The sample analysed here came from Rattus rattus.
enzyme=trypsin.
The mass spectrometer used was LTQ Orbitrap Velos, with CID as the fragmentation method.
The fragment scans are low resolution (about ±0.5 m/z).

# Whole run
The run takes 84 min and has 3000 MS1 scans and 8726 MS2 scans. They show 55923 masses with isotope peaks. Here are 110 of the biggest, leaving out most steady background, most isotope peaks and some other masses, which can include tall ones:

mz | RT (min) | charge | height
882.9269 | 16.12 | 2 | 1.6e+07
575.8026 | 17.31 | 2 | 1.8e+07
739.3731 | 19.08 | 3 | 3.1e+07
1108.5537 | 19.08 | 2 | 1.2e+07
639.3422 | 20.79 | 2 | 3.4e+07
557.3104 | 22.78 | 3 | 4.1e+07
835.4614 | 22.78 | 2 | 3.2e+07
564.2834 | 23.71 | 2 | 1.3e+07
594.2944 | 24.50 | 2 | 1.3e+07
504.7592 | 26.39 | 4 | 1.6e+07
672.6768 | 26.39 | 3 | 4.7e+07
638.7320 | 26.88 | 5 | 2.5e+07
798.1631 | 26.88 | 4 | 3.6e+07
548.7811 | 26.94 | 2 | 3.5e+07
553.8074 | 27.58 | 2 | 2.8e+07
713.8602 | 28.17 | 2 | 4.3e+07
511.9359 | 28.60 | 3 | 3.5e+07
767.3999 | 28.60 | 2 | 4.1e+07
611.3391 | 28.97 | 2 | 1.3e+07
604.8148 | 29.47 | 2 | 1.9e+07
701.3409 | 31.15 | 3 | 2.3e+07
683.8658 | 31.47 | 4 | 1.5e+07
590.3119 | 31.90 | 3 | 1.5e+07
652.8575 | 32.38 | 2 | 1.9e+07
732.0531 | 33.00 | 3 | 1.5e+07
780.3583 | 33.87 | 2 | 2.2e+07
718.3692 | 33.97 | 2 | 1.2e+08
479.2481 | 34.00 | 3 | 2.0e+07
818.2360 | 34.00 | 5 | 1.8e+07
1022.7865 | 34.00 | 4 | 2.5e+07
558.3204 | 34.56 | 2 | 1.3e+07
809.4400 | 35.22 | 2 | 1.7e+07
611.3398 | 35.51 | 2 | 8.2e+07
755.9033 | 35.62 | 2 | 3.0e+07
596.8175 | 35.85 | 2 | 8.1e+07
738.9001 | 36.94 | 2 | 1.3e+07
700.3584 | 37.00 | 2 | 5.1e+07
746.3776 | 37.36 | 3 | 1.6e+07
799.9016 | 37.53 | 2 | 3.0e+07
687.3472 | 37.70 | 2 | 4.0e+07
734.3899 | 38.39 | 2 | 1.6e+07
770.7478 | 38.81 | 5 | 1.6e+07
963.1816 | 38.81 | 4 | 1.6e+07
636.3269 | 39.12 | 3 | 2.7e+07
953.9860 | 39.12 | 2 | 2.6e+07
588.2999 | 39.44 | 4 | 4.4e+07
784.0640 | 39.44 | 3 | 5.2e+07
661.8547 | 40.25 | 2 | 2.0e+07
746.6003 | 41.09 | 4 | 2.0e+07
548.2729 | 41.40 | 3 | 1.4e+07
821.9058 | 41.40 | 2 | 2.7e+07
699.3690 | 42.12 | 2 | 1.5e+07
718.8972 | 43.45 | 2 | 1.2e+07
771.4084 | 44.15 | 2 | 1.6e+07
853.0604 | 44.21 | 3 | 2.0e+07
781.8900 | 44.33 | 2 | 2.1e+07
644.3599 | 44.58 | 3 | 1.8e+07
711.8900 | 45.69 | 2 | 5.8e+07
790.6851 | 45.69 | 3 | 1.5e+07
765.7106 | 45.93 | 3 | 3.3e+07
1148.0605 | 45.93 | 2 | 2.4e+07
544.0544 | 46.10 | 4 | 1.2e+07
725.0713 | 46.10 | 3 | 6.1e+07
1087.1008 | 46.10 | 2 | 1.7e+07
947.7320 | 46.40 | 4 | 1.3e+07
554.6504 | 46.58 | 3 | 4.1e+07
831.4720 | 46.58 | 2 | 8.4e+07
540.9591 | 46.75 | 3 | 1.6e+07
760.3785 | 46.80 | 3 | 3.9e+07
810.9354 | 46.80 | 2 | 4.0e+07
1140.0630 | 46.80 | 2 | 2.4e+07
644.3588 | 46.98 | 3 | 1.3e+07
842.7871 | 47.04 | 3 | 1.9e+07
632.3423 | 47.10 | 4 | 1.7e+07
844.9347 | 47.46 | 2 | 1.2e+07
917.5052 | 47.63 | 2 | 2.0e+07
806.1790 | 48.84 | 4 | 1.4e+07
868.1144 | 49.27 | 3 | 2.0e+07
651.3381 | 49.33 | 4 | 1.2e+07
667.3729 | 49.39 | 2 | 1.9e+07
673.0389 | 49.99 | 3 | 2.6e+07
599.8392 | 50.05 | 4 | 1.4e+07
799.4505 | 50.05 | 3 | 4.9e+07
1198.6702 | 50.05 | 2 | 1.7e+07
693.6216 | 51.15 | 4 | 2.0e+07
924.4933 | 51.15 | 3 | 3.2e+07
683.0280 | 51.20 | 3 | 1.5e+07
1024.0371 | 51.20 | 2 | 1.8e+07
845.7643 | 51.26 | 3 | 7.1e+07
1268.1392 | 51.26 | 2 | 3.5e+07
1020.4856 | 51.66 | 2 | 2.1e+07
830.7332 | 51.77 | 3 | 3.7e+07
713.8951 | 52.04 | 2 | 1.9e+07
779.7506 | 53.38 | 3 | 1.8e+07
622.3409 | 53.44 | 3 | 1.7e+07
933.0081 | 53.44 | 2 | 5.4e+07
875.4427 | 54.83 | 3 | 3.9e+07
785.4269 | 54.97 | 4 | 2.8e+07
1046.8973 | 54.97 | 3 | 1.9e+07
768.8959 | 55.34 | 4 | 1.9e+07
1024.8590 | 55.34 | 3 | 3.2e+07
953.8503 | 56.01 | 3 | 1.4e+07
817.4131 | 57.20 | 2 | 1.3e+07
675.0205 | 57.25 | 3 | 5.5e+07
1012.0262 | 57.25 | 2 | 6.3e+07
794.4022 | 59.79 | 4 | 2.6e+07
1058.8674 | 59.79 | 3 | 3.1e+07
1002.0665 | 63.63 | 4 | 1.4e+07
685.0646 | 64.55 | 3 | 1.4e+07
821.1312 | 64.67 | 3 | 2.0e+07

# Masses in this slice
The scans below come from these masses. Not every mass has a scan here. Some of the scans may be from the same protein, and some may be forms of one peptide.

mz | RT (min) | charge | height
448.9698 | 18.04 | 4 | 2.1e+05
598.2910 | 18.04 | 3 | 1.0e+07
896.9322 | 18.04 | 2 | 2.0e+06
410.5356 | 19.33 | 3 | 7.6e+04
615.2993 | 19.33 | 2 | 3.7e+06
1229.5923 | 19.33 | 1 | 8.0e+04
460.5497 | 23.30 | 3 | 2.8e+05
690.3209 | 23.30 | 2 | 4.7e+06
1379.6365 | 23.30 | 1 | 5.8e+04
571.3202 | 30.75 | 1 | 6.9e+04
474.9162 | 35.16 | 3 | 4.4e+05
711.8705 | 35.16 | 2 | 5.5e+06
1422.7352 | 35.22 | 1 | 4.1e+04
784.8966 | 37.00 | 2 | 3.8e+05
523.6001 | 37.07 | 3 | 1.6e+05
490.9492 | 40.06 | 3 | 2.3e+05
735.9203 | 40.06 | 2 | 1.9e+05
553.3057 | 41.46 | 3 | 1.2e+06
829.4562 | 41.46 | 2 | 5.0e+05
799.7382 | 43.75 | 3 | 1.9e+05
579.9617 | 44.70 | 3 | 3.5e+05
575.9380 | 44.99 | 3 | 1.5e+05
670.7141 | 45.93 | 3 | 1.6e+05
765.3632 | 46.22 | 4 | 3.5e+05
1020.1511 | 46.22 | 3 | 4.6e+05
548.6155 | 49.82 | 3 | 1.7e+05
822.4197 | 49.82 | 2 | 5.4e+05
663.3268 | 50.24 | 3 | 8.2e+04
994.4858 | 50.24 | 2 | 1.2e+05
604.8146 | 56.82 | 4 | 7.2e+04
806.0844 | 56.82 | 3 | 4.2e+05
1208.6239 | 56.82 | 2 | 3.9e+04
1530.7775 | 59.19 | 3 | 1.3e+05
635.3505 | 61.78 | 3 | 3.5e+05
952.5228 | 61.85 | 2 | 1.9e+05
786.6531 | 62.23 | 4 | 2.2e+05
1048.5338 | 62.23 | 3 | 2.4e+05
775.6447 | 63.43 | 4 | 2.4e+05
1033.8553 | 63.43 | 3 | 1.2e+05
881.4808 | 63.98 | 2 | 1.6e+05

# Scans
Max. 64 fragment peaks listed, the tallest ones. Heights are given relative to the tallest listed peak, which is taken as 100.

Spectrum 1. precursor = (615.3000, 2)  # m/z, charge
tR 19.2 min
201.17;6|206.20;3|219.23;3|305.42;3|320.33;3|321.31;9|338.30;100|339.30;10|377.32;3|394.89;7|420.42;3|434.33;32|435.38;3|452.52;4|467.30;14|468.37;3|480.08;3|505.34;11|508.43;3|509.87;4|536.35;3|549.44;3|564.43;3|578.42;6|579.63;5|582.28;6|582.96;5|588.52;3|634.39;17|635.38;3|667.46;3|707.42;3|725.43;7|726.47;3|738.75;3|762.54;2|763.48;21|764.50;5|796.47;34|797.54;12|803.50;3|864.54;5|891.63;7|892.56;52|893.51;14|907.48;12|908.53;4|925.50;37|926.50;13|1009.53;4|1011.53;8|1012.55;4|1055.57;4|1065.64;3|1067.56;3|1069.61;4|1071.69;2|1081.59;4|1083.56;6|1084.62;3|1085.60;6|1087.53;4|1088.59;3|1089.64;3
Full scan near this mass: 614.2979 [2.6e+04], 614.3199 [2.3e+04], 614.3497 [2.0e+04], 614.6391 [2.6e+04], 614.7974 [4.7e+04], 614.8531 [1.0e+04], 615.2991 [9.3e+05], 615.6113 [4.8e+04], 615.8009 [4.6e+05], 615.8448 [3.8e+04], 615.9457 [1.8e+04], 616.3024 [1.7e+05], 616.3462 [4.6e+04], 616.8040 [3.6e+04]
Peptide: [iTRAQ8plex]-EAEEEYR, very strong, 98%
Protein: LUC7-like (Luc7l1, G3V9R0, Rattus norvegicus)
What each peak is: 320.33 = y2-18, 321.31 = y2-17, 338.30 = y2, 434.33 = b1, 435.38 = b1 isotope, 467.30 = y3, 468.37 = y3 isotope, 505.34 = b2, 578.42 = y4-18, 634.39 = b3, 635.38 = b3 isotope, 707.42 = y5-18, 725.43 = y5, 726.47 = y5 isotope, 763.48 = b4, 764.50 = b4 isotope, 796.47 = y6, 797.54 = y6 isotope, 864.54 = a5, 892.56 = b5, 893.51 = b5 isotope, 1055.57 = b6

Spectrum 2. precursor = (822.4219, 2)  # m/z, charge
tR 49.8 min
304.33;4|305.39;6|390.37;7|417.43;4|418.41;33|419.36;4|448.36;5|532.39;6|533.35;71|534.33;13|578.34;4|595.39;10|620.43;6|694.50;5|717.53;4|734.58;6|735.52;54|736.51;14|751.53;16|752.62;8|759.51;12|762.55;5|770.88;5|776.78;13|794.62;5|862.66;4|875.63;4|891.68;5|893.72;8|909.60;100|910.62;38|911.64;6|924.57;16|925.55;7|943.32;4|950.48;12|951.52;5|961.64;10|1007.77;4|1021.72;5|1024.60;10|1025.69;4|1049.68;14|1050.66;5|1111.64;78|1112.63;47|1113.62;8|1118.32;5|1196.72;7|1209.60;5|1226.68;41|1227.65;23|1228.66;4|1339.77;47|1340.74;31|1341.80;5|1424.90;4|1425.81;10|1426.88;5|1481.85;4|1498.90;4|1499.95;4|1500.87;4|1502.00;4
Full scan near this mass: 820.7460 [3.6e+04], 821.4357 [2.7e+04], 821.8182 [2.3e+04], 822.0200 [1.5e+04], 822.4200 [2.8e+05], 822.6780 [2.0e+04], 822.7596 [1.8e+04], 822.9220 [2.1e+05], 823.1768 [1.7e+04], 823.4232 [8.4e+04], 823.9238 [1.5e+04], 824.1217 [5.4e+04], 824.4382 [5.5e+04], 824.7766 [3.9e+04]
Peptide: [iTRAQ8plex]-LDSDSAGVFC[Carbamidomethyl]IR, very strong, 99%
Protein: DNA-directed RNA polymerase subunit (Polr1f, D4ADH7, Rattus norvegicus)
What each peak is: 390.37 = a1, 418.41 = b1, 419.36 = b1 isotope, 448.36 = y3, 533.35 = b2, 534.33 = b2 isotope, 578.34 = y4-17, 595.39 = y4, 620.43 = b3, 694.50 = y5, 717.53 = b4-18, 734.58 = y6-17, 735.52 = b4, 736.51 = b4 isotope, 751.53 = y6, 752.62 = y6 isotope, 794.62 = a5, 875.63 = b6-18, 891.68 = y8-18, 893.72 = b6, 909.60 = y8, 910.62 = y8 isotope, 950.48 = b7, 951.52 = b7 isotope, 1021.72 = a8, 1024.60 = y9, 1025.69 = y9 isotope, 1049.68 = b8, 1050.66 = b8 isotope, 1111.64 = y10, 1112.63 = y10 isotope, 1196.72 = b9, 1209.60 = y11-17, 1226.68 = y11, 1227.65 = y11 isotope

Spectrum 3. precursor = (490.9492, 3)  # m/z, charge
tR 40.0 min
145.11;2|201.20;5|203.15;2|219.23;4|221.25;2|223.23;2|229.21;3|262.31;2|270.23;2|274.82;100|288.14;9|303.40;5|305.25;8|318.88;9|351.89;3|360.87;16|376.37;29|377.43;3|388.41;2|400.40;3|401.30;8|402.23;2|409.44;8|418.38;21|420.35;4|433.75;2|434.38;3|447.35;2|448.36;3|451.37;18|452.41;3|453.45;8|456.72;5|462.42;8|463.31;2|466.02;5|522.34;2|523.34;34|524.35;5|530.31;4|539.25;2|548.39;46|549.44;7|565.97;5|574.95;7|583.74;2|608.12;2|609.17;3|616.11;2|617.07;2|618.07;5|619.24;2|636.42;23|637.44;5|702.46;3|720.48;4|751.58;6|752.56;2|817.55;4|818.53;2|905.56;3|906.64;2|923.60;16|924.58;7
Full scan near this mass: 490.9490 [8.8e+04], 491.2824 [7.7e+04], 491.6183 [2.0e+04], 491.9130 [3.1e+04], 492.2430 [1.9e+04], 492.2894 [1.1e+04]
Peptide: [iTRAQ8plex]-AFLDN[Deamidated]GPK[iTRAQ8plex], very strong, 98%
Protein: Eukaryotic translation initiation factor 4 gamma 2 (Eif4g2, A0ABZ3NNC4, Rattus norvegicus)
What each peak is: 274.82 = y2(2+), 318.88 = b3(2+), 360.87 = y4(2+), 376.37 = b1 or b4(2+), 409.44 = y5-18(2+), 418.38 = y5(2+), 451.37 = y1, 452.41 = y1 isotope, 453.45 = b6-18(2+), 462.42 = b6(2+), 523.34 = b2, 524.35 = b2 isotope, 548.39 = y2, 549.44 = y2 isotope, 636.42 = b3, 637.44 = b3 isotope, 720.48 = y4, 751.58 = b4, 752.56 = b4 isotope, 905.56 = b6-18, 906.64 = b6-18 isotope, 923.60 = b6, 924.58 = b6 isotope

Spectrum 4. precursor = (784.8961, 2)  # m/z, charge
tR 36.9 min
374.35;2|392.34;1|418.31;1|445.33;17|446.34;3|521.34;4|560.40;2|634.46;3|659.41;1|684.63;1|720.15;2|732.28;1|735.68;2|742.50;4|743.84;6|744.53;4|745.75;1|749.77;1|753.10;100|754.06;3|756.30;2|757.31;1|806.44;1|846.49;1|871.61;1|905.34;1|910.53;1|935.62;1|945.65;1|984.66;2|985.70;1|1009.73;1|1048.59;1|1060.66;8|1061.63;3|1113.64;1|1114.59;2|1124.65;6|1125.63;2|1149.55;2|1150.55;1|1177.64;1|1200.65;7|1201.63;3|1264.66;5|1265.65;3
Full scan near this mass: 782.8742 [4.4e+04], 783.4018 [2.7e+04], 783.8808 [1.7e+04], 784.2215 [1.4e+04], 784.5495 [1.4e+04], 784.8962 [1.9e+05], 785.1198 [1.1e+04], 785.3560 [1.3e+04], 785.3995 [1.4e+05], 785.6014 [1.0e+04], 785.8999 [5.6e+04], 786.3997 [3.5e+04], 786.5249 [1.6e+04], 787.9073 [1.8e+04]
Peptide: [iTRAQ8plex]-SELEM[Oxidation]VN[Deamidated]GNVR, strong, 90%
Protein: Target of myb1 homolog (Chicken), isoform CRA_a (Tom1, A6JY95, Rattus norvegicus)
What each peak is: 445.33 = y4, 446.34 = y4 isotope, 521.34 = b2, 634.46 = b3, 910.53 = b5, 1124.65 = b7, 1125.63 = b7 isotope

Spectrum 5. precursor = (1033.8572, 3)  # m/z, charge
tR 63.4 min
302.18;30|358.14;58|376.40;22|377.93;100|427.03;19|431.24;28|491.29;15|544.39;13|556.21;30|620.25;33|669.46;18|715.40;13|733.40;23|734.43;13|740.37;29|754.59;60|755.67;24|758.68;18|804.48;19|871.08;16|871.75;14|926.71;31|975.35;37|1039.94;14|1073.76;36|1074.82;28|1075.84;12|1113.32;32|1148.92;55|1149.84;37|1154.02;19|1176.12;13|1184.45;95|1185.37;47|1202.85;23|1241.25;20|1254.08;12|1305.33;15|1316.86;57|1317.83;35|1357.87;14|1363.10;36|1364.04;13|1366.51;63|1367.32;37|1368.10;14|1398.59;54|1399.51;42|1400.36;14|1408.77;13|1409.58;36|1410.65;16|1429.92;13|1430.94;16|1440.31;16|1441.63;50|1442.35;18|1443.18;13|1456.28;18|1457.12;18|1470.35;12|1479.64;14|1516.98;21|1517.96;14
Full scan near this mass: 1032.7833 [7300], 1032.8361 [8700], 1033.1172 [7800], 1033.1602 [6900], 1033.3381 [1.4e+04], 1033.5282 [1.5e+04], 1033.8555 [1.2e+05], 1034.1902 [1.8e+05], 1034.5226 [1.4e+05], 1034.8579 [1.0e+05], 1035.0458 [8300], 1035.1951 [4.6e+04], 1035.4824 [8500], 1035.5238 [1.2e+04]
Peptide: [Acetyl]-M[Oxidation]GEDELAAFEK[iTRAQ8plex]SINEFGDK[iTRAQ8plex]FR, very strong, 99%
Protein: Kinetochore protein Spc25 (Spc25, Q5M856, Rattus norvegicus)
What each peak is: 377.93 = y3(2+), 491.29 = b4, 620.25 = b5, 715.40 = b6-18, 733.40 = b6, 734.43 = b6 isotope, 754.59 = y3, 755.67 = y3 isotope, 804.48 = b7, 926.71 = y5, 975.35 = y11(2+), 1039.94 = y12(2+), 1073.76 = y6, 1074.82 = y6 isotope, 1113.32 = y13(2+), 1148.92 = y14(2+), 1184.45 = y15(2+), 1202.85 = y7, 1305.33 = y17(2+), 1316.86 = y8, 1317.83 = y8 isotope, 1363.10 = y18(2+), 1429.92 = y9, 1516.98 = y10, 1517.96 = y10 isotope

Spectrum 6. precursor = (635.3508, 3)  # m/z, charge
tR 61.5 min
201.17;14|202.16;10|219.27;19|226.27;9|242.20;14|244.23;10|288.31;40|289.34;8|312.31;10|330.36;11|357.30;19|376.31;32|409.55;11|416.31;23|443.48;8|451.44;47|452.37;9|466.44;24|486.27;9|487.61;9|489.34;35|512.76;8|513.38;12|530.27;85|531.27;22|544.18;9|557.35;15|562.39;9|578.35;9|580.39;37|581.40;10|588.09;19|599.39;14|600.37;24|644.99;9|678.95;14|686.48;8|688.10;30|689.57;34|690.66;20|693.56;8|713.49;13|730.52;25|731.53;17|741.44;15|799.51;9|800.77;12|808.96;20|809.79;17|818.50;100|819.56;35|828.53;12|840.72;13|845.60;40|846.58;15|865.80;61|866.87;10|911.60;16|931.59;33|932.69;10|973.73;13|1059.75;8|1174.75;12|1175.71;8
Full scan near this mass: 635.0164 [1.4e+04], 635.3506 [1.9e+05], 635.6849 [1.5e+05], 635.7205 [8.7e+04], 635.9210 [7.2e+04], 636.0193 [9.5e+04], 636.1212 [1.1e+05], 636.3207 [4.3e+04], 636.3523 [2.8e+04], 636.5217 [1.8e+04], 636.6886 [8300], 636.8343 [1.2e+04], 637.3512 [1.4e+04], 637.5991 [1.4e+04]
Peptide: [iTRAQ8plex]-ALEAELQDLSNQLR, very strong, 99%
Protein: Tetratricopeptide repeat protein 27 (Ttc27, D3ZTG2, Rattus norvegicus)
What each peak is: 288.31 = y2, 376.31 = b1, 416.31 = y3, 487.61 = y8(2+), 489.34 = b2, 530.27 = y4, 531.27 = y4 isotope, 544.18 = y9(2+), 588.09 = b8(2+), 599.39 = y5-18 or y10-18(2+), 600.37 = b3-18 or y5-17, 678.95 = b10-18(2+), 688.10 = b10(2+), 689.57 = b4, 713.49 = y6-17, 730.52 = y6, 808.96 = b12(2+), 818.50 = b5, 819.56 = b5 isotope, 845.60 = y7, 846.58 = y7 isotope, 865.80 = b13(2+), 931.59 = b6, 932.69 = b6 isotope, 1059.75 = b7, 1174.75 = b8, 1175.71 = b8 isotope

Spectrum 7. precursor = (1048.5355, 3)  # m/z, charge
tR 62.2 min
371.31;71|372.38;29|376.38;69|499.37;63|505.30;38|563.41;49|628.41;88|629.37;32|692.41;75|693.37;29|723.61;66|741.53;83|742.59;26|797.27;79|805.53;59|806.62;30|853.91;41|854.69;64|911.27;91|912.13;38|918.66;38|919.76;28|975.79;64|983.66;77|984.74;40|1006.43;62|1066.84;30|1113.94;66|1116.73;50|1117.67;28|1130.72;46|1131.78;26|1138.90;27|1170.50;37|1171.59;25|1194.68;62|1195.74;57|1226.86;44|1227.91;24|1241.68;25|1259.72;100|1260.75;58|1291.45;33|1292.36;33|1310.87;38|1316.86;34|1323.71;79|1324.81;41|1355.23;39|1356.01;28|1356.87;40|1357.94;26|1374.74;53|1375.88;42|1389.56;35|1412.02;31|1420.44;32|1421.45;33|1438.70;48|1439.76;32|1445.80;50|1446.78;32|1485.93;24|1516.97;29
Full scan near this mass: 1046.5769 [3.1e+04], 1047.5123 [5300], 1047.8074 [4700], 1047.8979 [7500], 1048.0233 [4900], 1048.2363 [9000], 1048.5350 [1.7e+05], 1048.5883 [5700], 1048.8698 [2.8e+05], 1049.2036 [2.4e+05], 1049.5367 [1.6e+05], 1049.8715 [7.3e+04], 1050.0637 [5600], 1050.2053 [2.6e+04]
Peptide: [iTRAQ8plex]-AEVNRIESLEFLDEM[Oxidation]ELLEQLM[Oxidation]R, very strong, 99%
Protein: Leucine carboxyl methyltransferase 1 (Lcmt1, Q6P4Z6, Rattus norvegicus)
What each peak is: 376.38 = b1, 505.30 = b2, 563.41 = y4, 692.41 = y5, 693.37 = y5 isotope, 723.61 = b10(2+), 797.27 = b11(2+), 805.53 = y6, 806.62 = y6 isotope, 853.91 = b12(2+), 911.27 = b13(2+), 918.66 = y7, 919.76 = y7 isotope, 975.79 = b14(2+), 1113.94 = b16(2+), 1116.73 = b7, 1117.67 = b7 isotope, 1170.50 = b17(2+), 1194.68 = y9, 1195.74 = y9 isotope, 1226.86 = b18(2+), 1291.45 = b19(2+), 1316.86 = b9, 1323.71 = y10, 1324.81 = y10 isotope, 1355.23 = b20(2+), 1412.02 = b21(2+), 1438.70 = y11, 1439.76 = y11 isotope, 1445.80 = b10, 1446.78 = b10 isotope

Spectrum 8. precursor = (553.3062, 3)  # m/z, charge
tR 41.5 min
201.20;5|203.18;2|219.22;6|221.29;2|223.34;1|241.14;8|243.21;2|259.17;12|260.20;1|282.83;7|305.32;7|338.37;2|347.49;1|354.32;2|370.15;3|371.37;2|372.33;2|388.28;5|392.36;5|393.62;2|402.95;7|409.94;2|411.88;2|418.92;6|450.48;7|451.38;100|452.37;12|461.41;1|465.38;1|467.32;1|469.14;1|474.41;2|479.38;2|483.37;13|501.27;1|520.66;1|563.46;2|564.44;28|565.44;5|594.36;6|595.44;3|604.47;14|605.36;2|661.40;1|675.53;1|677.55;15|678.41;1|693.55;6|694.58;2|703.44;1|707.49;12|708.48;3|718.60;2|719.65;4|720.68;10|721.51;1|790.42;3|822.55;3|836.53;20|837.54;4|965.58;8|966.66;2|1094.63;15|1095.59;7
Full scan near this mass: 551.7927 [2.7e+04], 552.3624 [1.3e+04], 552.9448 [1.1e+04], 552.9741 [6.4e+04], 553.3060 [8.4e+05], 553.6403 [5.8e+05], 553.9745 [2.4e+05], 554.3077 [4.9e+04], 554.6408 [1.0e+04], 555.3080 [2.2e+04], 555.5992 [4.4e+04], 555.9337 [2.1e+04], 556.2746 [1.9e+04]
Peptide: [iTRAQ8plex]-SSDLEEELK[iTRAQ8plex], very strong, 99%
Protein: Tropomyosin alpha-4 chain (Tpm4, P09495, Rattus norvegicus)
What each peak is: 282.83 = y2(2+), 354.32 = b4(2+), 392.36 = b1, 402.95 = y4-18(2+), 411.88 = y4(2+), 418.92 = b5(2+), 451.38 = y1, 452.37 = y1 isotope, 474.41 = b6-18(2+), 483.37 = b6(2+), 564.44 = y2, 565.44 = y2 isotope, 594.36 = b3, 604.47 = b8(2+), 693.55 = y3, 694.58 = y3 isotope, 707.49 = b4, 708.48 = b4 isotope, 822.55 = y4, 836.53 = b5, 837.54 = b5 isotope, 965.58 = b6, 966.66 = b6 isotope, 1094.63 = b7, 1095.59 = b7 isotope

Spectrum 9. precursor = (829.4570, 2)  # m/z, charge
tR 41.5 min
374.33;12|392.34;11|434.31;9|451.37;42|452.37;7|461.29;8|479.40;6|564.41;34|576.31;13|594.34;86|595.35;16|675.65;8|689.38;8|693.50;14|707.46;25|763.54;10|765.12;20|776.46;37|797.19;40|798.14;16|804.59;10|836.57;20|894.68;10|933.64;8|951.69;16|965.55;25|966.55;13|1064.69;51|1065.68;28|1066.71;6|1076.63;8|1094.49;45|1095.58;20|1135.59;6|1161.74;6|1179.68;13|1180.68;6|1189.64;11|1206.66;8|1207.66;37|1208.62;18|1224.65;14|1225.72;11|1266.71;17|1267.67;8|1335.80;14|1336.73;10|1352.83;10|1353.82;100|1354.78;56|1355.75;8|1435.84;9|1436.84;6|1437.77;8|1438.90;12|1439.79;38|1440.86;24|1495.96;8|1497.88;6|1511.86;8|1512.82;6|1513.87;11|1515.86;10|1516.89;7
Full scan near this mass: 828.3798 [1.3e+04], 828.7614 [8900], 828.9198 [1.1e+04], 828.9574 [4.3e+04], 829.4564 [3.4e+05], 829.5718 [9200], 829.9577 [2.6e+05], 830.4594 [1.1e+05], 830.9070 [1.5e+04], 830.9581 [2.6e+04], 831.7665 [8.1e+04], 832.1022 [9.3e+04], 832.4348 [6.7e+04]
The same neutral mass as scan 8, in a different charge state and at about the same time. Recurring here: scan 8's b1, b3, b4, b5, b6, b7, y2 and y3.
Peptide: [iTRAQ8plex]-SSDLEEELK[iTRAQ8plex], very strong, 99%
Protein: Tropomyosin alpha-4 chain (Tpm4, P09495, Rattus norvegicus)
What each peak is: 392.34 = b1, 434.31 = y1-17, 451.37 = y1 or a2, 461.29 = b2-18, 479.40 = b2, 564.41 = y2, 576.31 = b3-18, 594.34 = b3, 595.35 = b3 isotope, 689.38 = b4-18, 693.50 = y3, 707.46 = b4, 804.59 = y4-18, 836.57 = b5, 933.64 = y5-18, 951.69 = y5, 965.55 = b6, 966.55 = b6 isotope, 1064.69 = y6, 1065.68 = y6 isotope, 1076.63 = b7-18, 1094.49 = b7, 1095.58 = b7 isotope, 1161.74 = y7-18, 1179.68 = y7, 1180.68 = y7 isotope, 1189.64 = b8-18, 1207.66 = b8, 1208.62 = b8 isotope, 1266.71 = y8, 1267.67 = y8 isotope

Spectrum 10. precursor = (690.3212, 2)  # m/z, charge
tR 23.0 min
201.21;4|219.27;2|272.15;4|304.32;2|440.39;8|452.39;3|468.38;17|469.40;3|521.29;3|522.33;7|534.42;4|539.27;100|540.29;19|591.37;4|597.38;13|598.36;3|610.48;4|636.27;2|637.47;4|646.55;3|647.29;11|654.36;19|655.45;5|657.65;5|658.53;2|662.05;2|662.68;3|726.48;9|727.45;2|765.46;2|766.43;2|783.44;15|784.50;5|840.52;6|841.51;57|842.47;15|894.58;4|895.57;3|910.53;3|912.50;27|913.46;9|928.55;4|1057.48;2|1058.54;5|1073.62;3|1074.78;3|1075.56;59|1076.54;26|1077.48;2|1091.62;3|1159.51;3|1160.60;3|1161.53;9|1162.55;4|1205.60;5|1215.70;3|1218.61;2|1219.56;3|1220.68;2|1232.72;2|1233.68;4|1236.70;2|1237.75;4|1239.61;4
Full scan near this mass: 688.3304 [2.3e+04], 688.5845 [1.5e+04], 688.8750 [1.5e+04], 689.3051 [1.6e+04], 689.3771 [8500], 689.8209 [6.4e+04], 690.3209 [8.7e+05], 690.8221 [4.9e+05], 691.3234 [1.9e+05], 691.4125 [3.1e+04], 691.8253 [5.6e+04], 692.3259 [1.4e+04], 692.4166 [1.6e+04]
Peptide: [iTRAQ8plex]-YEEDSYNR, very strong, 99%
Protein: Farnesyl pyrophosphate synthase (Fdps, P05369, Rattus norvegicus)
What each peak is: 272.15 = y2-17, 440.39 = a1, 452.39 = y3, 468.38 = b1, 469.40 = b1 isotope, 521.29 = y4-18, 522.33 = y4-17, 539.27 = y4, 540.29 = y4 isotope, 597.38 = b2, 598.36 = b2 isotope, 636.27 = y5-18, 654.36 = y5, 655.45 = y5 isotope, 726.48 = b3, 727.45 = b3 isotope, 765.46 = y6-18, 783.44 = y6, 784.50 = y6 isotope, 841.51 = b4, 842.47 = b4 isotope, 910.53 = b5-18, 912.50 = y7, 913.46 = y7 isotope, 928.55 = b5, 1073.62 = b6-18, 1074.78 = b6-18 isotope, 1091.62 = b6, 1205.60 = b7

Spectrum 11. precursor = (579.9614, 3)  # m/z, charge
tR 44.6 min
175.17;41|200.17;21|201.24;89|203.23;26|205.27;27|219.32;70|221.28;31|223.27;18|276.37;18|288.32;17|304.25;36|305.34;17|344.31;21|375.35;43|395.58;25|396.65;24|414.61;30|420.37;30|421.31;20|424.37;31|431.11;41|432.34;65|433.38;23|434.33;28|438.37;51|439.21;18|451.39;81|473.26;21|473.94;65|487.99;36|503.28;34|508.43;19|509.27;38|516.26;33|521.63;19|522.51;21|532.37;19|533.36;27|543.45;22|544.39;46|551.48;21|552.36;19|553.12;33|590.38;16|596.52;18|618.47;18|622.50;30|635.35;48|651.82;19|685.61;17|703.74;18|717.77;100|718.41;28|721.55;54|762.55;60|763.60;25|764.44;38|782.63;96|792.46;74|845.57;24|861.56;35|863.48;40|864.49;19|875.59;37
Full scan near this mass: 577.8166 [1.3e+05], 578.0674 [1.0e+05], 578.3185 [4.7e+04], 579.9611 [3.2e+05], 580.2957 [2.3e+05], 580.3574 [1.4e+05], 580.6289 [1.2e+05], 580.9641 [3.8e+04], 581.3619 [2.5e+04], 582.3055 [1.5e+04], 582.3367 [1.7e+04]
Peptide: [iTRAQ8plex]-EGVGDIAAW[Dioxidation]QAER, strong, 90%
Protein: Selenoprotein O (Selenoo, B2GVA1, Rattus norvegicus)
What each peak is: 175.17 = y1, 304.25 = y2, 375.35 = y3, 432.34 = y7(2+), 434.33 = b1, 438.37 = b6(2+), 473.94 = b7(2+), 503.28 = y4, 509.27 = b8(2+), 590.38 = b3, 618.47 = b9(2+), 721.55 = y5, 762.55 = b5, 763.60 = b5 isotope, 782.63 = b12(2+), 792.46 = y6, 863.48 = y7, 864.49 = y7 isotope, 875.59 = b6

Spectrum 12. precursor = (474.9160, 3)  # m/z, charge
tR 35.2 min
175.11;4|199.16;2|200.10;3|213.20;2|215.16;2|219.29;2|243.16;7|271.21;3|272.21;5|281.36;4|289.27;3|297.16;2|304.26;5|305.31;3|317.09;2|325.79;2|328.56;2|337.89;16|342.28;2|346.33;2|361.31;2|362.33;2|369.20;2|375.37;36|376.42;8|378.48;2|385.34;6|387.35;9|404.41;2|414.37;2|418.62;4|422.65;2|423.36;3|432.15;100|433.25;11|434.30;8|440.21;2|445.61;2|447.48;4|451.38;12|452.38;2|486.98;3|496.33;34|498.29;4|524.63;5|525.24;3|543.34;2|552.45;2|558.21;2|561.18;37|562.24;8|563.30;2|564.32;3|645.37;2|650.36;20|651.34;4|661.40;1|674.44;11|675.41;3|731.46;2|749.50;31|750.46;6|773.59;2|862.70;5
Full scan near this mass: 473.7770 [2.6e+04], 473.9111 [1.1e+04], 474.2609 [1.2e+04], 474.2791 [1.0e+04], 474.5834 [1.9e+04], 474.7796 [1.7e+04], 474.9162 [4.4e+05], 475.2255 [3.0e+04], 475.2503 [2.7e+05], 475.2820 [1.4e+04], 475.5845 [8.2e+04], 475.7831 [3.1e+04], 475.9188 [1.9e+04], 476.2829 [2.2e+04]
Peptide: [iTRAQ8plex]-ESEVLEGAER, very strong, 99%
Protein: Golgin B1 (Golgb1, G3V6A8, Rattus norvegicus)
What each peak is: 175.11 = y1, 281.36 = y5(2+), 304.26 = y2, 337.89 = y6(2+), 375.37 = y3, 376.42 = y3 isotope, 387.35 = y7(2+), 414.37 = y4-18, 432.15 = y4 or b5(2+), 496.33 = b6(2+), 561.18 = y5, 562.24 = y5 isotope, 650.36 = b3, 651.34 = b3 isotope, 674.44 = y6, 675.41 = y6 isotope, 749.50 = b4, 750.46 = b4 isotope, 773.59 = y7, 862.70 = b5

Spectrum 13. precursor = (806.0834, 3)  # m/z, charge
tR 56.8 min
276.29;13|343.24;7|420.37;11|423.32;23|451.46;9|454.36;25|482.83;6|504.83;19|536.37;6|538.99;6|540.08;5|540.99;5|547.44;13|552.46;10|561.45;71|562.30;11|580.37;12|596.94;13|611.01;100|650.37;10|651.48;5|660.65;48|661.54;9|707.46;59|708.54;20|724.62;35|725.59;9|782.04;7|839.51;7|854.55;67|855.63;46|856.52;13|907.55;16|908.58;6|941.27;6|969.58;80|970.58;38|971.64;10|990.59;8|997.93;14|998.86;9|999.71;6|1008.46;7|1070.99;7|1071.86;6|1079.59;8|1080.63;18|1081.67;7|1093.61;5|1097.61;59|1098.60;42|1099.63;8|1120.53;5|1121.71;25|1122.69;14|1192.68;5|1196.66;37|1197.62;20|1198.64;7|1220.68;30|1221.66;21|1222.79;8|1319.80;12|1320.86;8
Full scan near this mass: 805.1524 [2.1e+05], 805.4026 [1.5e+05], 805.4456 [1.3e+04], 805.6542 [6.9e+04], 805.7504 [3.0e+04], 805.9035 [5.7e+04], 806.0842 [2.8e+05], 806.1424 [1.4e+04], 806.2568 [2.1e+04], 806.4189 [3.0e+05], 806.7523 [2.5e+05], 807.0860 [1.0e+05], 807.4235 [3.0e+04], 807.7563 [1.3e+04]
Peptide: [iTRAQ8plex]-DRSEDTLVVQDFGNIFTR, very strong, 99%
Protein: Carboxypeptidase (Ctsa, A6JXC2, Rattus norvegicus)
What each peak is: 276.29 = y2, 420.37 = b1, 423.32 = y3, 454.36 = b5(2+), 504.83 = b6(2+), 536.37 = y4, 561.45 = b7(2+), 611.01 = b8(2+), 650.37 = y5, 660.65 = b9(2+), 707.46 = y6, 708.54 = y6 isotope, 724.62 = b10(2+), 782.04 = b11(2+), 854.55 = y7, 907.55 = b5, 908.58 = b5 isotope, 941.27 = b14(2+), 969.58 = y8, 970.58 = y8 isotope, 997.93 = b15(2+), 1008.46 = b6, 1070.99 = b16(2+), 1079.59 = y9-18, 1080.63 = y9-17, 1081.67 = y9-17 isotope, 1093.61 = a7, 1097.61 = y9, 1098.60 = y9 isotope, 1121.71 = b7 or b17(2+), 1192.68 = a8, 1196.66 = y10, 1197.62 = y10 isotope, 1220.68 = b8, 1221.66 = b8 isotope, 1319.80 = b9, 1320.86 = b9 isotope

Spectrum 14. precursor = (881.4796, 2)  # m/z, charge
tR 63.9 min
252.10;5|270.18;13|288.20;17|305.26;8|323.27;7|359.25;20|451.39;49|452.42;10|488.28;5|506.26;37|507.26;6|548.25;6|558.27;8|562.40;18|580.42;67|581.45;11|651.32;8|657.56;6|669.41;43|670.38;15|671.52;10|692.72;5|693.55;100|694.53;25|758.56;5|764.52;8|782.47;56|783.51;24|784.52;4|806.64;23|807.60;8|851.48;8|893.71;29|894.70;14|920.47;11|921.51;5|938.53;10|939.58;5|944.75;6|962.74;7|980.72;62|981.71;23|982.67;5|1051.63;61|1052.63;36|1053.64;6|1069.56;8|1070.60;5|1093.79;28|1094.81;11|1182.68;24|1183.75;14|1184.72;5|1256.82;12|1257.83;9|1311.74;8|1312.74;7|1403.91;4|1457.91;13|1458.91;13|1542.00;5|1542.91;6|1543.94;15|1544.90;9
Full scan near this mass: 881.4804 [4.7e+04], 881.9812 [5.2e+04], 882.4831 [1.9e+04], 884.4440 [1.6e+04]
Peptide: [Acetyl]-STGAFYISSLLEK[iTRAQ8plex], very strong, 99%
Protein: Cullin-associated NEDD8-dissociated protein 2 (Cand2, Q9R0L4, Rattus norvegicus)
What each peak is: 270.18 = b3-18, 288.20 = b3, 359.25 = b4, 451.39 = y1, 452.42 = y1 isotope, 488.28 = b5-18, 506.26 = b5, 507.26 = b5 isotope, 562.40 = y2-18, 580.42 = y2, 581.45 = y2 isotope, 651.32 = b6-18, 669.41 = b6, 670.38 = b6 isotope, 693.55 = y3, 694.53 = y3 isotope, 764.52 = b7-18, 782.47 = b7, 783.51 = b7 isotope, 806.64 = y4, 807.60 = y4 isotope, 851.48 = b8-18, 893.71 = y5, 894.70 = y5 isotope, 938.53 = b9-18, 939.58 = b9-18 isotope, 962.74 = y6-18, 980.72 = y6, 981.71 = y6 isotope, 1051.63 = b10-18, 1052.63 = b10-18 isotope, 1069.56 = b10, 1070.60 = b10 isotope, 1093.79 = y7, 1094.81 = y7 isotope, 1182.68 = b11, 1183.75 = b11 isotope, 1256.82 = y8, 1257.83 = y8 isotope, 1311.74 = b12, 1312.74 = b12 isotope, 1403.91 = y9, 1457.91 = y10-17, 1458.91 = y10-17 isotope

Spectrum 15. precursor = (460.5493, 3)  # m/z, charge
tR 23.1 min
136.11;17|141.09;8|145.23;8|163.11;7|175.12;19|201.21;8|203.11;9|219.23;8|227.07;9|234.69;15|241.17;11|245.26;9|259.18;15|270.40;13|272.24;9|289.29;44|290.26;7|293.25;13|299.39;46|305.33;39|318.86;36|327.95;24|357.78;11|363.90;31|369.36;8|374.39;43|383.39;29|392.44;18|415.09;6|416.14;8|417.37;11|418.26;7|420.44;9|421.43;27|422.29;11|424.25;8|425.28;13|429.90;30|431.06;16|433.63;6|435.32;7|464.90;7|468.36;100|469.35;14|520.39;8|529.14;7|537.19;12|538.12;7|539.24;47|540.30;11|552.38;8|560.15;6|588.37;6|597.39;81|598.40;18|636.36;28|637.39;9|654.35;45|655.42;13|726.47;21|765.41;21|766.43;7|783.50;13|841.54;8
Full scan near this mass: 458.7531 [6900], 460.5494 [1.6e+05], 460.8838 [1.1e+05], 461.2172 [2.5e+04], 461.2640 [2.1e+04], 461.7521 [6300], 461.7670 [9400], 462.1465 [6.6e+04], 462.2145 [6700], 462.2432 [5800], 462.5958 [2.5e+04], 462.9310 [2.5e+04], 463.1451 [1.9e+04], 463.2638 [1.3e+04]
The same neutral mass as scan 10, in a different charge state and at about the same time. The peaks in common include that scan's b1, b2, b3, b4, y4, y5 and y6.
Peptide: [iTRAQ8plex]-YEEDSYNR, very strong, 99%
Protein: Farnesyl pyrophosphate synthase (Fdps, P05369, Rattus norvegicus)
What each peak is: 136.11 = Imm-Y, 145.23 = y2(2+), 175.12 = y1, 270.40 = y4(2+), 272.24 = y2-17, 289.29 = y2, 299.39 = b2(2+), 318.86 = y5-18(2+), 327.95 = y5(2+), 363.90 = b3(2+), 383.39 = y6-18(2+), 392.44 = y6(2+), 421.43 = b4(2+), 435.32 = y3-17, 464.90 = b5(2+), 468.36 = b1, 469.35 = b1 isotope, 539.24 = y4, 540.30 = y4 isotope, 597.39 = b2, 598.40 = b2 isotope, 636.36 = y5-18, 637.39 = y5-18 isotope, 654.35 = y5, 655.42 = y5 isotope, 726.47 = b3, 765.41 = y6-18, 766.43 = y6-18 isotope, 783.50 = y6, 841.54 = b4

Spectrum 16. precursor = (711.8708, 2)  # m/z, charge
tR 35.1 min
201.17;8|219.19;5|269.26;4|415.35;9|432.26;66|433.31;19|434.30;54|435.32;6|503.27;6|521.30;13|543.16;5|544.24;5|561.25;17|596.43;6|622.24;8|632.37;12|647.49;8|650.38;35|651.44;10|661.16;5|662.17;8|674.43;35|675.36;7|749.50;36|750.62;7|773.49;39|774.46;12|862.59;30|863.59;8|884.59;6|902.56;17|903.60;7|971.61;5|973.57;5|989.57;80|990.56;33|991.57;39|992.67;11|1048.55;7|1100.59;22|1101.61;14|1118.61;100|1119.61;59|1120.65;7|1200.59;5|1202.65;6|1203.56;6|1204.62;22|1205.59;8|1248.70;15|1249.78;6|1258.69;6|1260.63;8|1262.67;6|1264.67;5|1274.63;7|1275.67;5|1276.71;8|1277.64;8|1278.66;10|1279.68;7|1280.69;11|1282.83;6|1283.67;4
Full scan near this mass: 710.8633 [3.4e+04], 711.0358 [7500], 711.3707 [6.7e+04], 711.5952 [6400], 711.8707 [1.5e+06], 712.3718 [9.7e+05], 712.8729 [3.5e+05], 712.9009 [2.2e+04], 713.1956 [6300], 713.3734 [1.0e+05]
Same neutral mass as scan 12, at another charge and at about the same time. Shared peaks include that scan's b3, b4, b5, y5, y6 and y7.
Peptide: [iTRAQ8plex]-ESEVLEGAER, very strong, 99%
Protein: Golgin B1 (Golgb1, G3V6A8, Rattus norvegicus)
What each peak is: 432.26 = y4, 433.31 = y4 isotope, 434.30 = b1, 435.32 = b1 isotope, 503.27 = b2-18, 521.30 = b2, 561.25 = y5, 622.24 = a3, 632.37 = b3-18, 650.38 = b3, 651.44 = b3 isotope, 674.43 = y6, 675.36 = y6 isotope, 749.50 = b4, 750.62 = b4 isotope, 773.49 = y7, 774.46 = y7 isotope, 862.59 = b5, 863.59 = b5 isotope, 884.59 = y8-18, 902.56 = y8, 903.60 = y8 isotope, 971.61 = y9-18, 973.57 = b6-18, 989.57 = y9, 990.56 = y9 isotope, 991.57 = b6, 992.67 = b6 isotope, 1048.55 = b7, 1248.70 = b9, 1249.78 = b9 isotope

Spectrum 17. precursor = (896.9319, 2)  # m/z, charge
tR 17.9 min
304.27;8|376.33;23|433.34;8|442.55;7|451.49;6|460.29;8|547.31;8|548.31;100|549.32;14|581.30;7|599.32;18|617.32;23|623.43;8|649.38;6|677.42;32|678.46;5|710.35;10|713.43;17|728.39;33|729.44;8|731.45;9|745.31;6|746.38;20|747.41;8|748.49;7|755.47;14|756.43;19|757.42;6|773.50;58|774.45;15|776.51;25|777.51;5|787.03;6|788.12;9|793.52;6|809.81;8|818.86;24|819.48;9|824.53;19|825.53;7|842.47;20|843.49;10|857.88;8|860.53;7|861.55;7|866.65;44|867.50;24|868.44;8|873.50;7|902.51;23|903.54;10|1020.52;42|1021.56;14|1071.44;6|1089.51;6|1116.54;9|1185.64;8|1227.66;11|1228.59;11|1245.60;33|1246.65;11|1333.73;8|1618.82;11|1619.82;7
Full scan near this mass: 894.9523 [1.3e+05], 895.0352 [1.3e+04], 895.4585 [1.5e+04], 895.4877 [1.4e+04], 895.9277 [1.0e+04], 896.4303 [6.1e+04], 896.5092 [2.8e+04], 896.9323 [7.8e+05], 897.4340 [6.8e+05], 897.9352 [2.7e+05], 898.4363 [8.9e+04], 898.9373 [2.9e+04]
Peptide: [iTRAQ8plex]-AGDEVDEPSERER, very strong, 99%
Protein: Zinc finger protein 512 (Zfp512, A0A8I6A0X6, Rattus norvegicus)
What each peak is: 304.27 = y2, 376.33 = b1, 433.34 = b2, 460.29 = y3, 548.31 = b3, 549.32 = b3 isotope, 623.43 = y10(2+), 649.38 = a4, 677.42 = b4, 678.46 = b4 isotope, 755.47 = y6-18, 756.43 = y6-17, 757.42 = y6-17 isotope, 773.50 = y6, 774.45 = y6 isotope, 776.51 = b5, 777.51 = b5 isotope, 873.50 = b6-18, 902.51 = y7, 903.54 = y7 isotope, 1020.52 = b7, 1021.56 = b7 isotope, 1089.51 = a8, 1116.54 = y9, 1227.66 = y10-18, 1245.60 = y10, 1246.65 = y10 isotope, 1333.73 = b10, 1618.82 = b12, 1619.82 = b12 isotope

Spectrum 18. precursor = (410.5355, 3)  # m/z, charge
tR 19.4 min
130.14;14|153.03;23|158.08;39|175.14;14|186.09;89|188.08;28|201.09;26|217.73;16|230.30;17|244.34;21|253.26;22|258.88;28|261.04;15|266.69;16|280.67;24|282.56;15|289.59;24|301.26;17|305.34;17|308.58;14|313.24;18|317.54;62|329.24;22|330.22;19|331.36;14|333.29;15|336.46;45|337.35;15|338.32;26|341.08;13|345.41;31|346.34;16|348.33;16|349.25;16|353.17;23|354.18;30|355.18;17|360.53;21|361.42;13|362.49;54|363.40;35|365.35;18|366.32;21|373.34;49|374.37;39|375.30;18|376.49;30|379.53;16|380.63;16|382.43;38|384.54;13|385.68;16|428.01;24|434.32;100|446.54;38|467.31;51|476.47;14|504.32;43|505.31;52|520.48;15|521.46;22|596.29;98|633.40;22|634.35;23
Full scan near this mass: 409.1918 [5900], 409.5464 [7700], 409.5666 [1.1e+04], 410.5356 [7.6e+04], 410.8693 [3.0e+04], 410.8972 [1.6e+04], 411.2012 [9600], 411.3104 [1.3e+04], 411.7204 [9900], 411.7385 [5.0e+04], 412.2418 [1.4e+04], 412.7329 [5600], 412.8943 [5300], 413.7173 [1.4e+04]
Same neutral mass as scan 1, at another charge and at about the same time. Recurring here: scan 1's b1, b2, b3, y2 and y3.
Peptide: [iTRAQ8plex]-EAEEEYR, very strong, 99%
Protein: LUC7-like (Luc7l1, G3V9R0, Rattus norvegicus)
What each peak is: 175.14 = y1, 338.32 = y2, 373.34 = b4-18(2+), 382.43 = b4(2+), 434.32 = b1, 467.31 = y3, 505.31 = b2, 596.29 = y4, 634.35 = b3

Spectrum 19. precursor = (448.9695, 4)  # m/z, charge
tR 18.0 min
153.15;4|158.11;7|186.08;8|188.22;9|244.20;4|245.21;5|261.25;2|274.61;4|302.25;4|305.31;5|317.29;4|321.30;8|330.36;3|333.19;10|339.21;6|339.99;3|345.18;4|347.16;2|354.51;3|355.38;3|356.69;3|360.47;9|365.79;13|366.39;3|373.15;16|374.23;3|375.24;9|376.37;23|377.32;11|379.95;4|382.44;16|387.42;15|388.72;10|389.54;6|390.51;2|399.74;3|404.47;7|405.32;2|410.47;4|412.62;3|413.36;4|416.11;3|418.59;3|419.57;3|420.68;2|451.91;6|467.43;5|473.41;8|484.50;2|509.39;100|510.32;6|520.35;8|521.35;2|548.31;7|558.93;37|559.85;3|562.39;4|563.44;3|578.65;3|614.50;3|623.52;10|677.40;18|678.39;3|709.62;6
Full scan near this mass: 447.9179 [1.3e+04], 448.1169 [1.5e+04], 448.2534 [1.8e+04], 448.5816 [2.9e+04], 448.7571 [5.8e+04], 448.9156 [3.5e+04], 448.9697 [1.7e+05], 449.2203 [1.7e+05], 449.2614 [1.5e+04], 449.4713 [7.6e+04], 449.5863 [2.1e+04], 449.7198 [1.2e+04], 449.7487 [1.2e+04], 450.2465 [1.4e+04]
Same neutral mass as scan 17, in a different charge state and at about the same time. Shared peaks include scan 17's b1, b3, b4 and y10(2+).
Peptide: [iTRAQ8plex]-AGDEVDEPSERER, very strong, 98%
Protein: Zinc finger protein 512 (Zfp512, A0A8I6A0X6, Rattus norvegicus)
What each peak is: 373.15 = y9(3+), 376.37 = b1, 387.42 = y6(2+), 388.72 = b5(2+), 473.41 = y12(3+), 509.39 = y8(2+), 520.35 = a3, 548.31 = b3, 558.93 = y9(2+), 623.52 = y10(2+), 677.40 = b4, 678.39 = b4 isotope

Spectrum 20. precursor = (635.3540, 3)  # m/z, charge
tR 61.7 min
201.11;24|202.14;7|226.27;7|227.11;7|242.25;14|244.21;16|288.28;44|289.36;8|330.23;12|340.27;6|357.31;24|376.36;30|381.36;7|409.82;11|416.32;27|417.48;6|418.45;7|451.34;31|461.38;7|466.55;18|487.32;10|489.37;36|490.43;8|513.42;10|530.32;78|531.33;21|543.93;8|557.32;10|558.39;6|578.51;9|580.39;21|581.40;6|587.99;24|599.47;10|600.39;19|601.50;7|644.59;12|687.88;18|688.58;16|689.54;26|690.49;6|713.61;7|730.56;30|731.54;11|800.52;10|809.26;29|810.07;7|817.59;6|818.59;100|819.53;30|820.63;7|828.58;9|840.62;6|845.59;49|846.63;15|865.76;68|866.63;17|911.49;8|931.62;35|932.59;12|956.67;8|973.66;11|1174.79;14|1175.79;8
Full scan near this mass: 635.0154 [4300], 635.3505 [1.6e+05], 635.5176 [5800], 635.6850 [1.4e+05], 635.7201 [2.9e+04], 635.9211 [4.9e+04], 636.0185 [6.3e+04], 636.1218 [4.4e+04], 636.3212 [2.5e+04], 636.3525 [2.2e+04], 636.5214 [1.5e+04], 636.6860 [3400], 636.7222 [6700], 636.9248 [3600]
The same precursor as scan 6 and at about the same time. The peaks in common include that scan's b13(2+), y2, y3, y4, y6, y7, y8(2+) and y9(2+).
Peptide: [iTRAQ8plex]-ALEAELQDLSNQLR, strong, 90%
Protein: Tetratricopeptide repeat protein 27 (Ttc27, D3ZTG2, Rattus norvegicus)
What each peak is: 288.28 = y2, 376.36 = b1, 409.82 = b5(2+), 416.32 = y3, 417.48 = y3 isotope, 461.38 = a2, 466.55 = b6(2+), 487.32 = y8(2+), 489.37 = b2, 490.43 = b2 isotope, 513.42 = y4-17, 530.32 = y4, 531.33 = y4 isotope, 543.93 = y9(2+), 587.99 = b8(2+), 599.47 = y10-18(2+) or y5-18, 600.39 = y5-17 or b3-18, 644.59 = b9(2+), 687.88 = b10(2+), 689.54 = b4, 690.49 = b4 isotope, 730.56 = y6, 731.54 = y6 isotope, 809.26 = b12(2+), 818.59 = b5, 819.53 = b5 isotope, 845.59 = y7, 846.63 = y7 isotope, 865.76 = b13(2+), 931.62 = b6, 932.59 = b6 isotope, 973.66 = y8, 1174.79 = b8, 1175.79 = b8 isotope

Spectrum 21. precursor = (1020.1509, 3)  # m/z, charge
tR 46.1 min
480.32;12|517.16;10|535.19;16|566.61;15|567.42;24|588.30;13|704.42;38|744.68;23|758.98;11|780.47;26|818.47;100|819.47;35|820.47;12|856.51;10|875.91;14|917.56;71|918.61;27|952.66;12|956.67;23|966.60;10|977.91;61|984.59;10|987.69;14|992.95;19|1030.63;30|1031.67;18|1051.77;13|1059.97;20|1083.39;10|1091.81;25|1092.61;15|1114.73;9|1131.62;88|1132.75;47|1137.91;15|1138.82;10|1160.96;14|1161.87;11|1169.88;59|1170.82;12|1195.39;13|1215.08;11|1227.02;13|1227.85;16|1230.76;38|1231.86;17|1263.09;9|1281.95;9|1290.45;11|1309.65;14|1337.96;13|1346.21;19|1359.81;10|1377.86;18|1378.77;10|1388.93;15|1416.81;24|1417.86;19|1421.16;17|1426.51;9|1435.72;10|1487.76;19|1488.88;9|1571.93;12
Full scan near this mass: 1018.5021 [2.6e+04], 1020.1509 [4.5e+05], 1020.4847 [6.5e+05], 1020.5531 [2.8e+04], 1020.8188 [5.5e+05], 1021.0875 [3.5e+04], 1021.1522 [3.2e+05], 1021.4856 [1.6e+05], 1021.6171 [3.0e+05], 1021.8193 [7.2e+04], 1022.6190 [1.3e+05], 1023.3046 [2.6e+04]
Peptide: [Acetyl]-M[Oxidation]EDTADGVK[iTRAQ8plex]M[Oxidation]DAGEVTLVNHSSAFR, very strong, 99%
Protein: SUMO specific peptidase 1 (Senp1, A0A0G2K1R8, Rattus norvegicus)
What each peak is: 480.32 = y4, 517.16 = b4-18, 535.19 = b4 or y15(3+), 566.61 = y10(2+), 567.42 = y5, 588.30 = b5-18, 704.42 = y6, 744.68 = y14(2+), 780.47 = y19(3+), 818.47 = y7, 819.47 = y7 isotope, 875.91 = y22(3+) or y16(2+), 917.56 = y8, 918.61 = y8 isotope, 1030.63 = y9, 1031.67 = y9 isotope, 1091.81 = y17(2+), 1131.62 = y10, 1132.75 = y10 isotope, 1169.88 = y19(2+), 1230.76 = y11, 1231.86 = y11 isotope, 1290.45 = b21(2+), 1309.65 = b9, 1359.81 = y12, 1416.81 = y13, 1417.86 = y13 isotope, 1487.76 = y14, 1488.88 = y14 isotope

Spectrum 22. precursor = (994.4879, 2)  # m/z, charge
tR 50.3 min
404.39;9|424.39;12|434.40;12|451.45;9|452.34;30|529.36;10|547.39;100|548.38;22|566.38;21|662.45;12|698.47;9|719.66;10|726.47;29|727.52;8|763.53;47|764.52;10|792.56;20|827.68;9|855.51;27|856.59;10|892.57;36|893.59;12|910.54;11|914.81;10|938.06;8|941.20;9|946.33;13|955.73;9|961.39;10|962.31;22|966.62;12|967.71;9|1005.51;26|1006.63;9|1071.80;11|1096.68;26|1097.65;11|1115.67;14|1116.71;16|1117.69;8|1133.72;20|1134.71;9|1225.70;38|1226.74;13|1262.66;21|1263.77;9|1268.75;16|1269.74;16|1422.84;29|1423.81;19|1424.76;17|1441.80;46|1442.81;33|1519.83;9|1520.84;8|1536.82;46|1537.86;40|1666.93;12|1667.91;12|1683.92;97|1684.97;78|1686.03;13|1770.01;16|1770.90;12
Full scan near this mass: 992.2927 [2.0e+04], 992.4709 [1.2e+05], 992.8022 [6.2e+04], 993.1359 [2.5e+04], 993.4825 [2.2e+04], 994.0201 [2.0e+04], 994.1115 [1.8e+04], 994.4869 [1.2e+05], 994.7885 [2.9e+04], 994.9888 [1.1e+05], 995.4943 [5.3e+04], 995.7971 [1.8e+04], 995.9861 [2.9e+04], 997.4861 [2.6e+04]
Peptide: [iTRAQ8plex]-FNC[Carbamidomethyl]EQLETDLTASR, very strong, 99%
Protein: Golgin B1 (Golgb1, G3V6A8, Rattus norvegicus)
What each peak is: 424.39 = a1, 434.40 = y4, 452.34 = b1, 529.36 = y5-18, 547.39 = y5, 566.38 = b2, 662.45 = y6, 698.47 = a3, 726.47 = b3, 727.52 = b3 isotope, 763.53 = y7, 764.52 = y7 isotope, 855.51 = b4, 856.59 = b4 isotope, 892.57 = y8, 893.59 = y8 isotope, 966.62 = b5-17, 967.71 = b5-17 isotope, 1005.51 = y9, 1006.63 = y9 isotope, 1096.68 = b6, 1097.65 = b6 isotope, 1115.67 = y10-18, 1133.72 = y10, 1134.71 = y10 isotope, 1225.70 = b7, 1226.74 = b7 isotope, 1262.66 = y11, 1263.77 = y11 isotope, 1422.84 = y12, 1423.81 = y12 isotope, 1441.80 = b9, 1442.81 = b9 isotope, 1536.82 = y13, 1537.86 = y13 isotope

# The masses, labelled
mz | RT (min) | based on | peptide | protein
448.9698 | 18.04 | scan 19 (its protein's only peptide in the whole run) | [iTRAQ8plex]-AGDEVDEPSERER | Zfp512 (rests on one peptide)
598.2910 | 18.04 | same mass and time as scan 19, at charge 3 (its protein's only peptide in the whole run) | [iTRAQ8plex]-AGDEVDEPSERER | Zfp512 (rests on one peptide)
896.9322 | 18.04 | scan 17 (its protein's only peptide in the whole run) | [iTRAQ8plex]-AGDEVDEPSERER | Zfp512 (rests on one peptide)
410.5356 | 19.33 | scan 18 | [iTRAQ8plex]-EAEEEYR | Luc7l1
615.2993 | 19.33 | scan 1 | [iTRAQ8plex]-EAEEEYR | Luc7l1
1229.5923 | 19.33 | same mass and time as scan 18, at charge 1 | [iTRAQ8plex]-EAEEEYR | Luc7l1
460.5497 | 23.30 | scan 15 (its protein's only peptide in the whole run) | [iTRAQ8plex]-YEEDSYNR | Fdps (rests on one peptide)
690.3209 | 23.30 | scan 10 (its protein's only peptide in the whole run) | [iTRAQ8plex]-YEEDSYNR | Fdps (rests on one peptide)
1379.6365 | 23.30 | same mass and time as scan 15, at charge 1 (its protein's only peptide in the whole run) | [iTRAQ8plex]-YEEDSYNR | Fdps (rests on one peptide)
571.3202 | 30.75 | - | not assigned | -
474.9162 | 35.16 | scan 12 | [iTRAQ8plex]-ESEVLEGAER | Golgb1
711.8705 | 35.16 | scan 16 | [iTRAQ8plex]-ESEVLEGAER | Golgb1
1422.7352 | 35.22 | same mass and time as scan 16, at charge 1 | [iTRAQ8plex]-ESEVLEGAER | Golgb1
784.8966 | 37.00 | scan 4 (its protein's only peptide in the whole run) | [iTRAQ8plex]-SELEM[Oxidation]VN[Deamidated]GNVR | Tom1 (rests on one peptide)
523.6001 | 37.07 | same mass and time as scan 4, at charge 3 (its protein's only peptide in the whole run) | [iTRAQ8plex]-SELEM[Oxidation]VN[Deamidated]GNVR | Tom1 (rests on one peptide)
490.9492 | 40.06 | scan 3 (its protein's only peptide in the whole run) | [iTRAQ8plex]-AFLDN[Deamidated]GPK[iTRAQ8plex] | Eif4g2 (rests on one peptide)
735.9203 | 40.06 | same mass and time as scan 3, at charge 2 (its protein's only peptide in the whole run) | [iTRAQ8plex]-AFLDN[Deamidated]GPK[iTRAQ8plex] | Eif4g2 (rests on one peptide)
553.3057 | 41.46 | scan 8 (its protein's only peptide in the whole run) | [iTRAQ8plex]-SSDLEEELK[iTRAQ8plex] | Tpm4 (rests on one peptide)
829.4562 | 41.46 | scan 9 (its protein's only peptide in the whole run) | [iTRAQ8plex]-SSDLEEELK[iTRAQ8plex] | Tpm4 (rests on one peptide)
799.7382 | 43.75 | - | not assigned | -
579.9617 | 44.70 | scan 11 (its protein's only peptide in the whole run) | [iTRAQ8plex]-EGVGDIAAW[Dioxidation]QAER | Selenoo (rests on one peptide)
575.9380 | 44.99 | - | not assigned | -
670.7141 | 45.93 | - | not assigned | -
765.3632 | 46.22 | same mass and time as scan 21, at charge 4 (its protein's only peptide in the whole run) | [Acetyl]-M[Oxidation]EDTADGVK[iTRAQ8plex]M[Oxidation]DAGEVTLVNHSSAFR | Senp1 (rests on one peptide)
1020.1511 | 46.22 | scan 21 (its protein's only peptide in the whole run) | [Acetyl]-M[Oxidation]EDTADGVK[iTRAQ8plex]M[Oxidation]DAGEVTLVNHSSAFR | Senp1 (rests on one peptide)
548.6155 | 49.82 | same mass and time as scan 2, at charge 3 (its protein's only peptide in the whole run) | [iTRAQ8plex]-LDSDSAGVFC[Carbamidomethyl]IR | Polr1f (rests on one peptide)
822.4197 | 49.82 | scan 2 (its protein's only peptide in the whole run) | [iTRAQ8plex]-LDSDSAGVFC[Carbamidomethyl]IR | Polr1f (rests on one peptide)
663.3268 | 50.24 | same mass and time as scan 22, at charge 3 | [iTRAQ8plex]-FNC[Carbamidomethyl]EQLETDLTASR | Golgb1
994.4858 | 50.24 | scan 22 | [iTRAQ8plex]-FNC[Carbamidomethyl]EQLETDLTASR | Golgb1
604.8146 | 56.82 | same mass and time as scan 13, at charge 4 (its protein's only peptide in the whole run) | [iTRAQ8plex]-DRSEDTLVVQDFGNIFTR | Ctsa (rests on one peptide)
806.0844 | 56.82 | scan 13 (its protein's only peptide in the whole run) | [iTRAQ8plex]-DRSEDTLVVQDFGNIFTR | Ctsa (rests on one peptide)
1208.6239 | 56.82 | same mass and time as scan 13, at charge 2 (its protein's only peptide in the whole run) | [iTRAQ8plex]-DRSEDTLVVQDFGNIFTR | Ctsa (rests on one peptide)
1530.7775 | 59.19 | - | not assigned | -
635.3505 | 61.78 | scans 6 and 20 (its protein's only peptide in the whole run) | [iTRAQ8plex]-ALEAELQDLSNQLR | Ttc27 (rests on one peptide)
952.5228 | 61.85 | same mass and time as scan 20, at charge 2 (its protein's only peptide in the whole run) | [iTRAQ8plex]-ALEAELQDLSNQLR | Ttc27 (rests on one peptide)
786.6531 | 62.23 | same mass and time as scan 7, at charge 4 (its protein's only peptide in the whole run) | [iTRAQ8plex]-AEVNRIESLEFLDEM[Oxidation]ELLEQLM[Oxidation]R | Lcmt1 (rests on one peptide)
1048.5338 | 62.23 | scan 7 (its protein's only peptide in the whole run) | [iTRAQ8plex]-AEVNRIESLEFLDEM[Oxidation]ELLEQLM[Oxidation]R | Lcmt1 (rests on one peptide)
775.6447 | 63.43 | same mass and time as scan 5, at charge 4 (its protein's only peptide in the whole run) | [Acetyl]-M[Oxidation]GEDELAAFEK[iTRAQ8plex]SINEFGDK[iTRAQ8plex]FR | Spc25 (rests on one peptide)
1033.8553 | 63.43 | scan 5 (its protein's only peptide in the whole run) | [Acetyl]-M[Oxidation]GEDELAAFEK[iTRAQ8plex]SINEFGDK[iTRAQ8plex]FR | Spc25 (rests on one peptide)
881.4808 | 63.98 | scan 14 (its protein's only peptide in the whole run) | [Acetyl]-STGAFYISSLLEK[iTRAQ8plex] | Cand2 (rests on one peptide)

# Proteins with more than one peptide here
- Scans 12, 16 and 22: 2 peptides of Golgin B1 (Golgb1, G3V6A8, Rattus norvegicus). These scans cover residues 836-845 and 2331-2344 of its 3228 residues.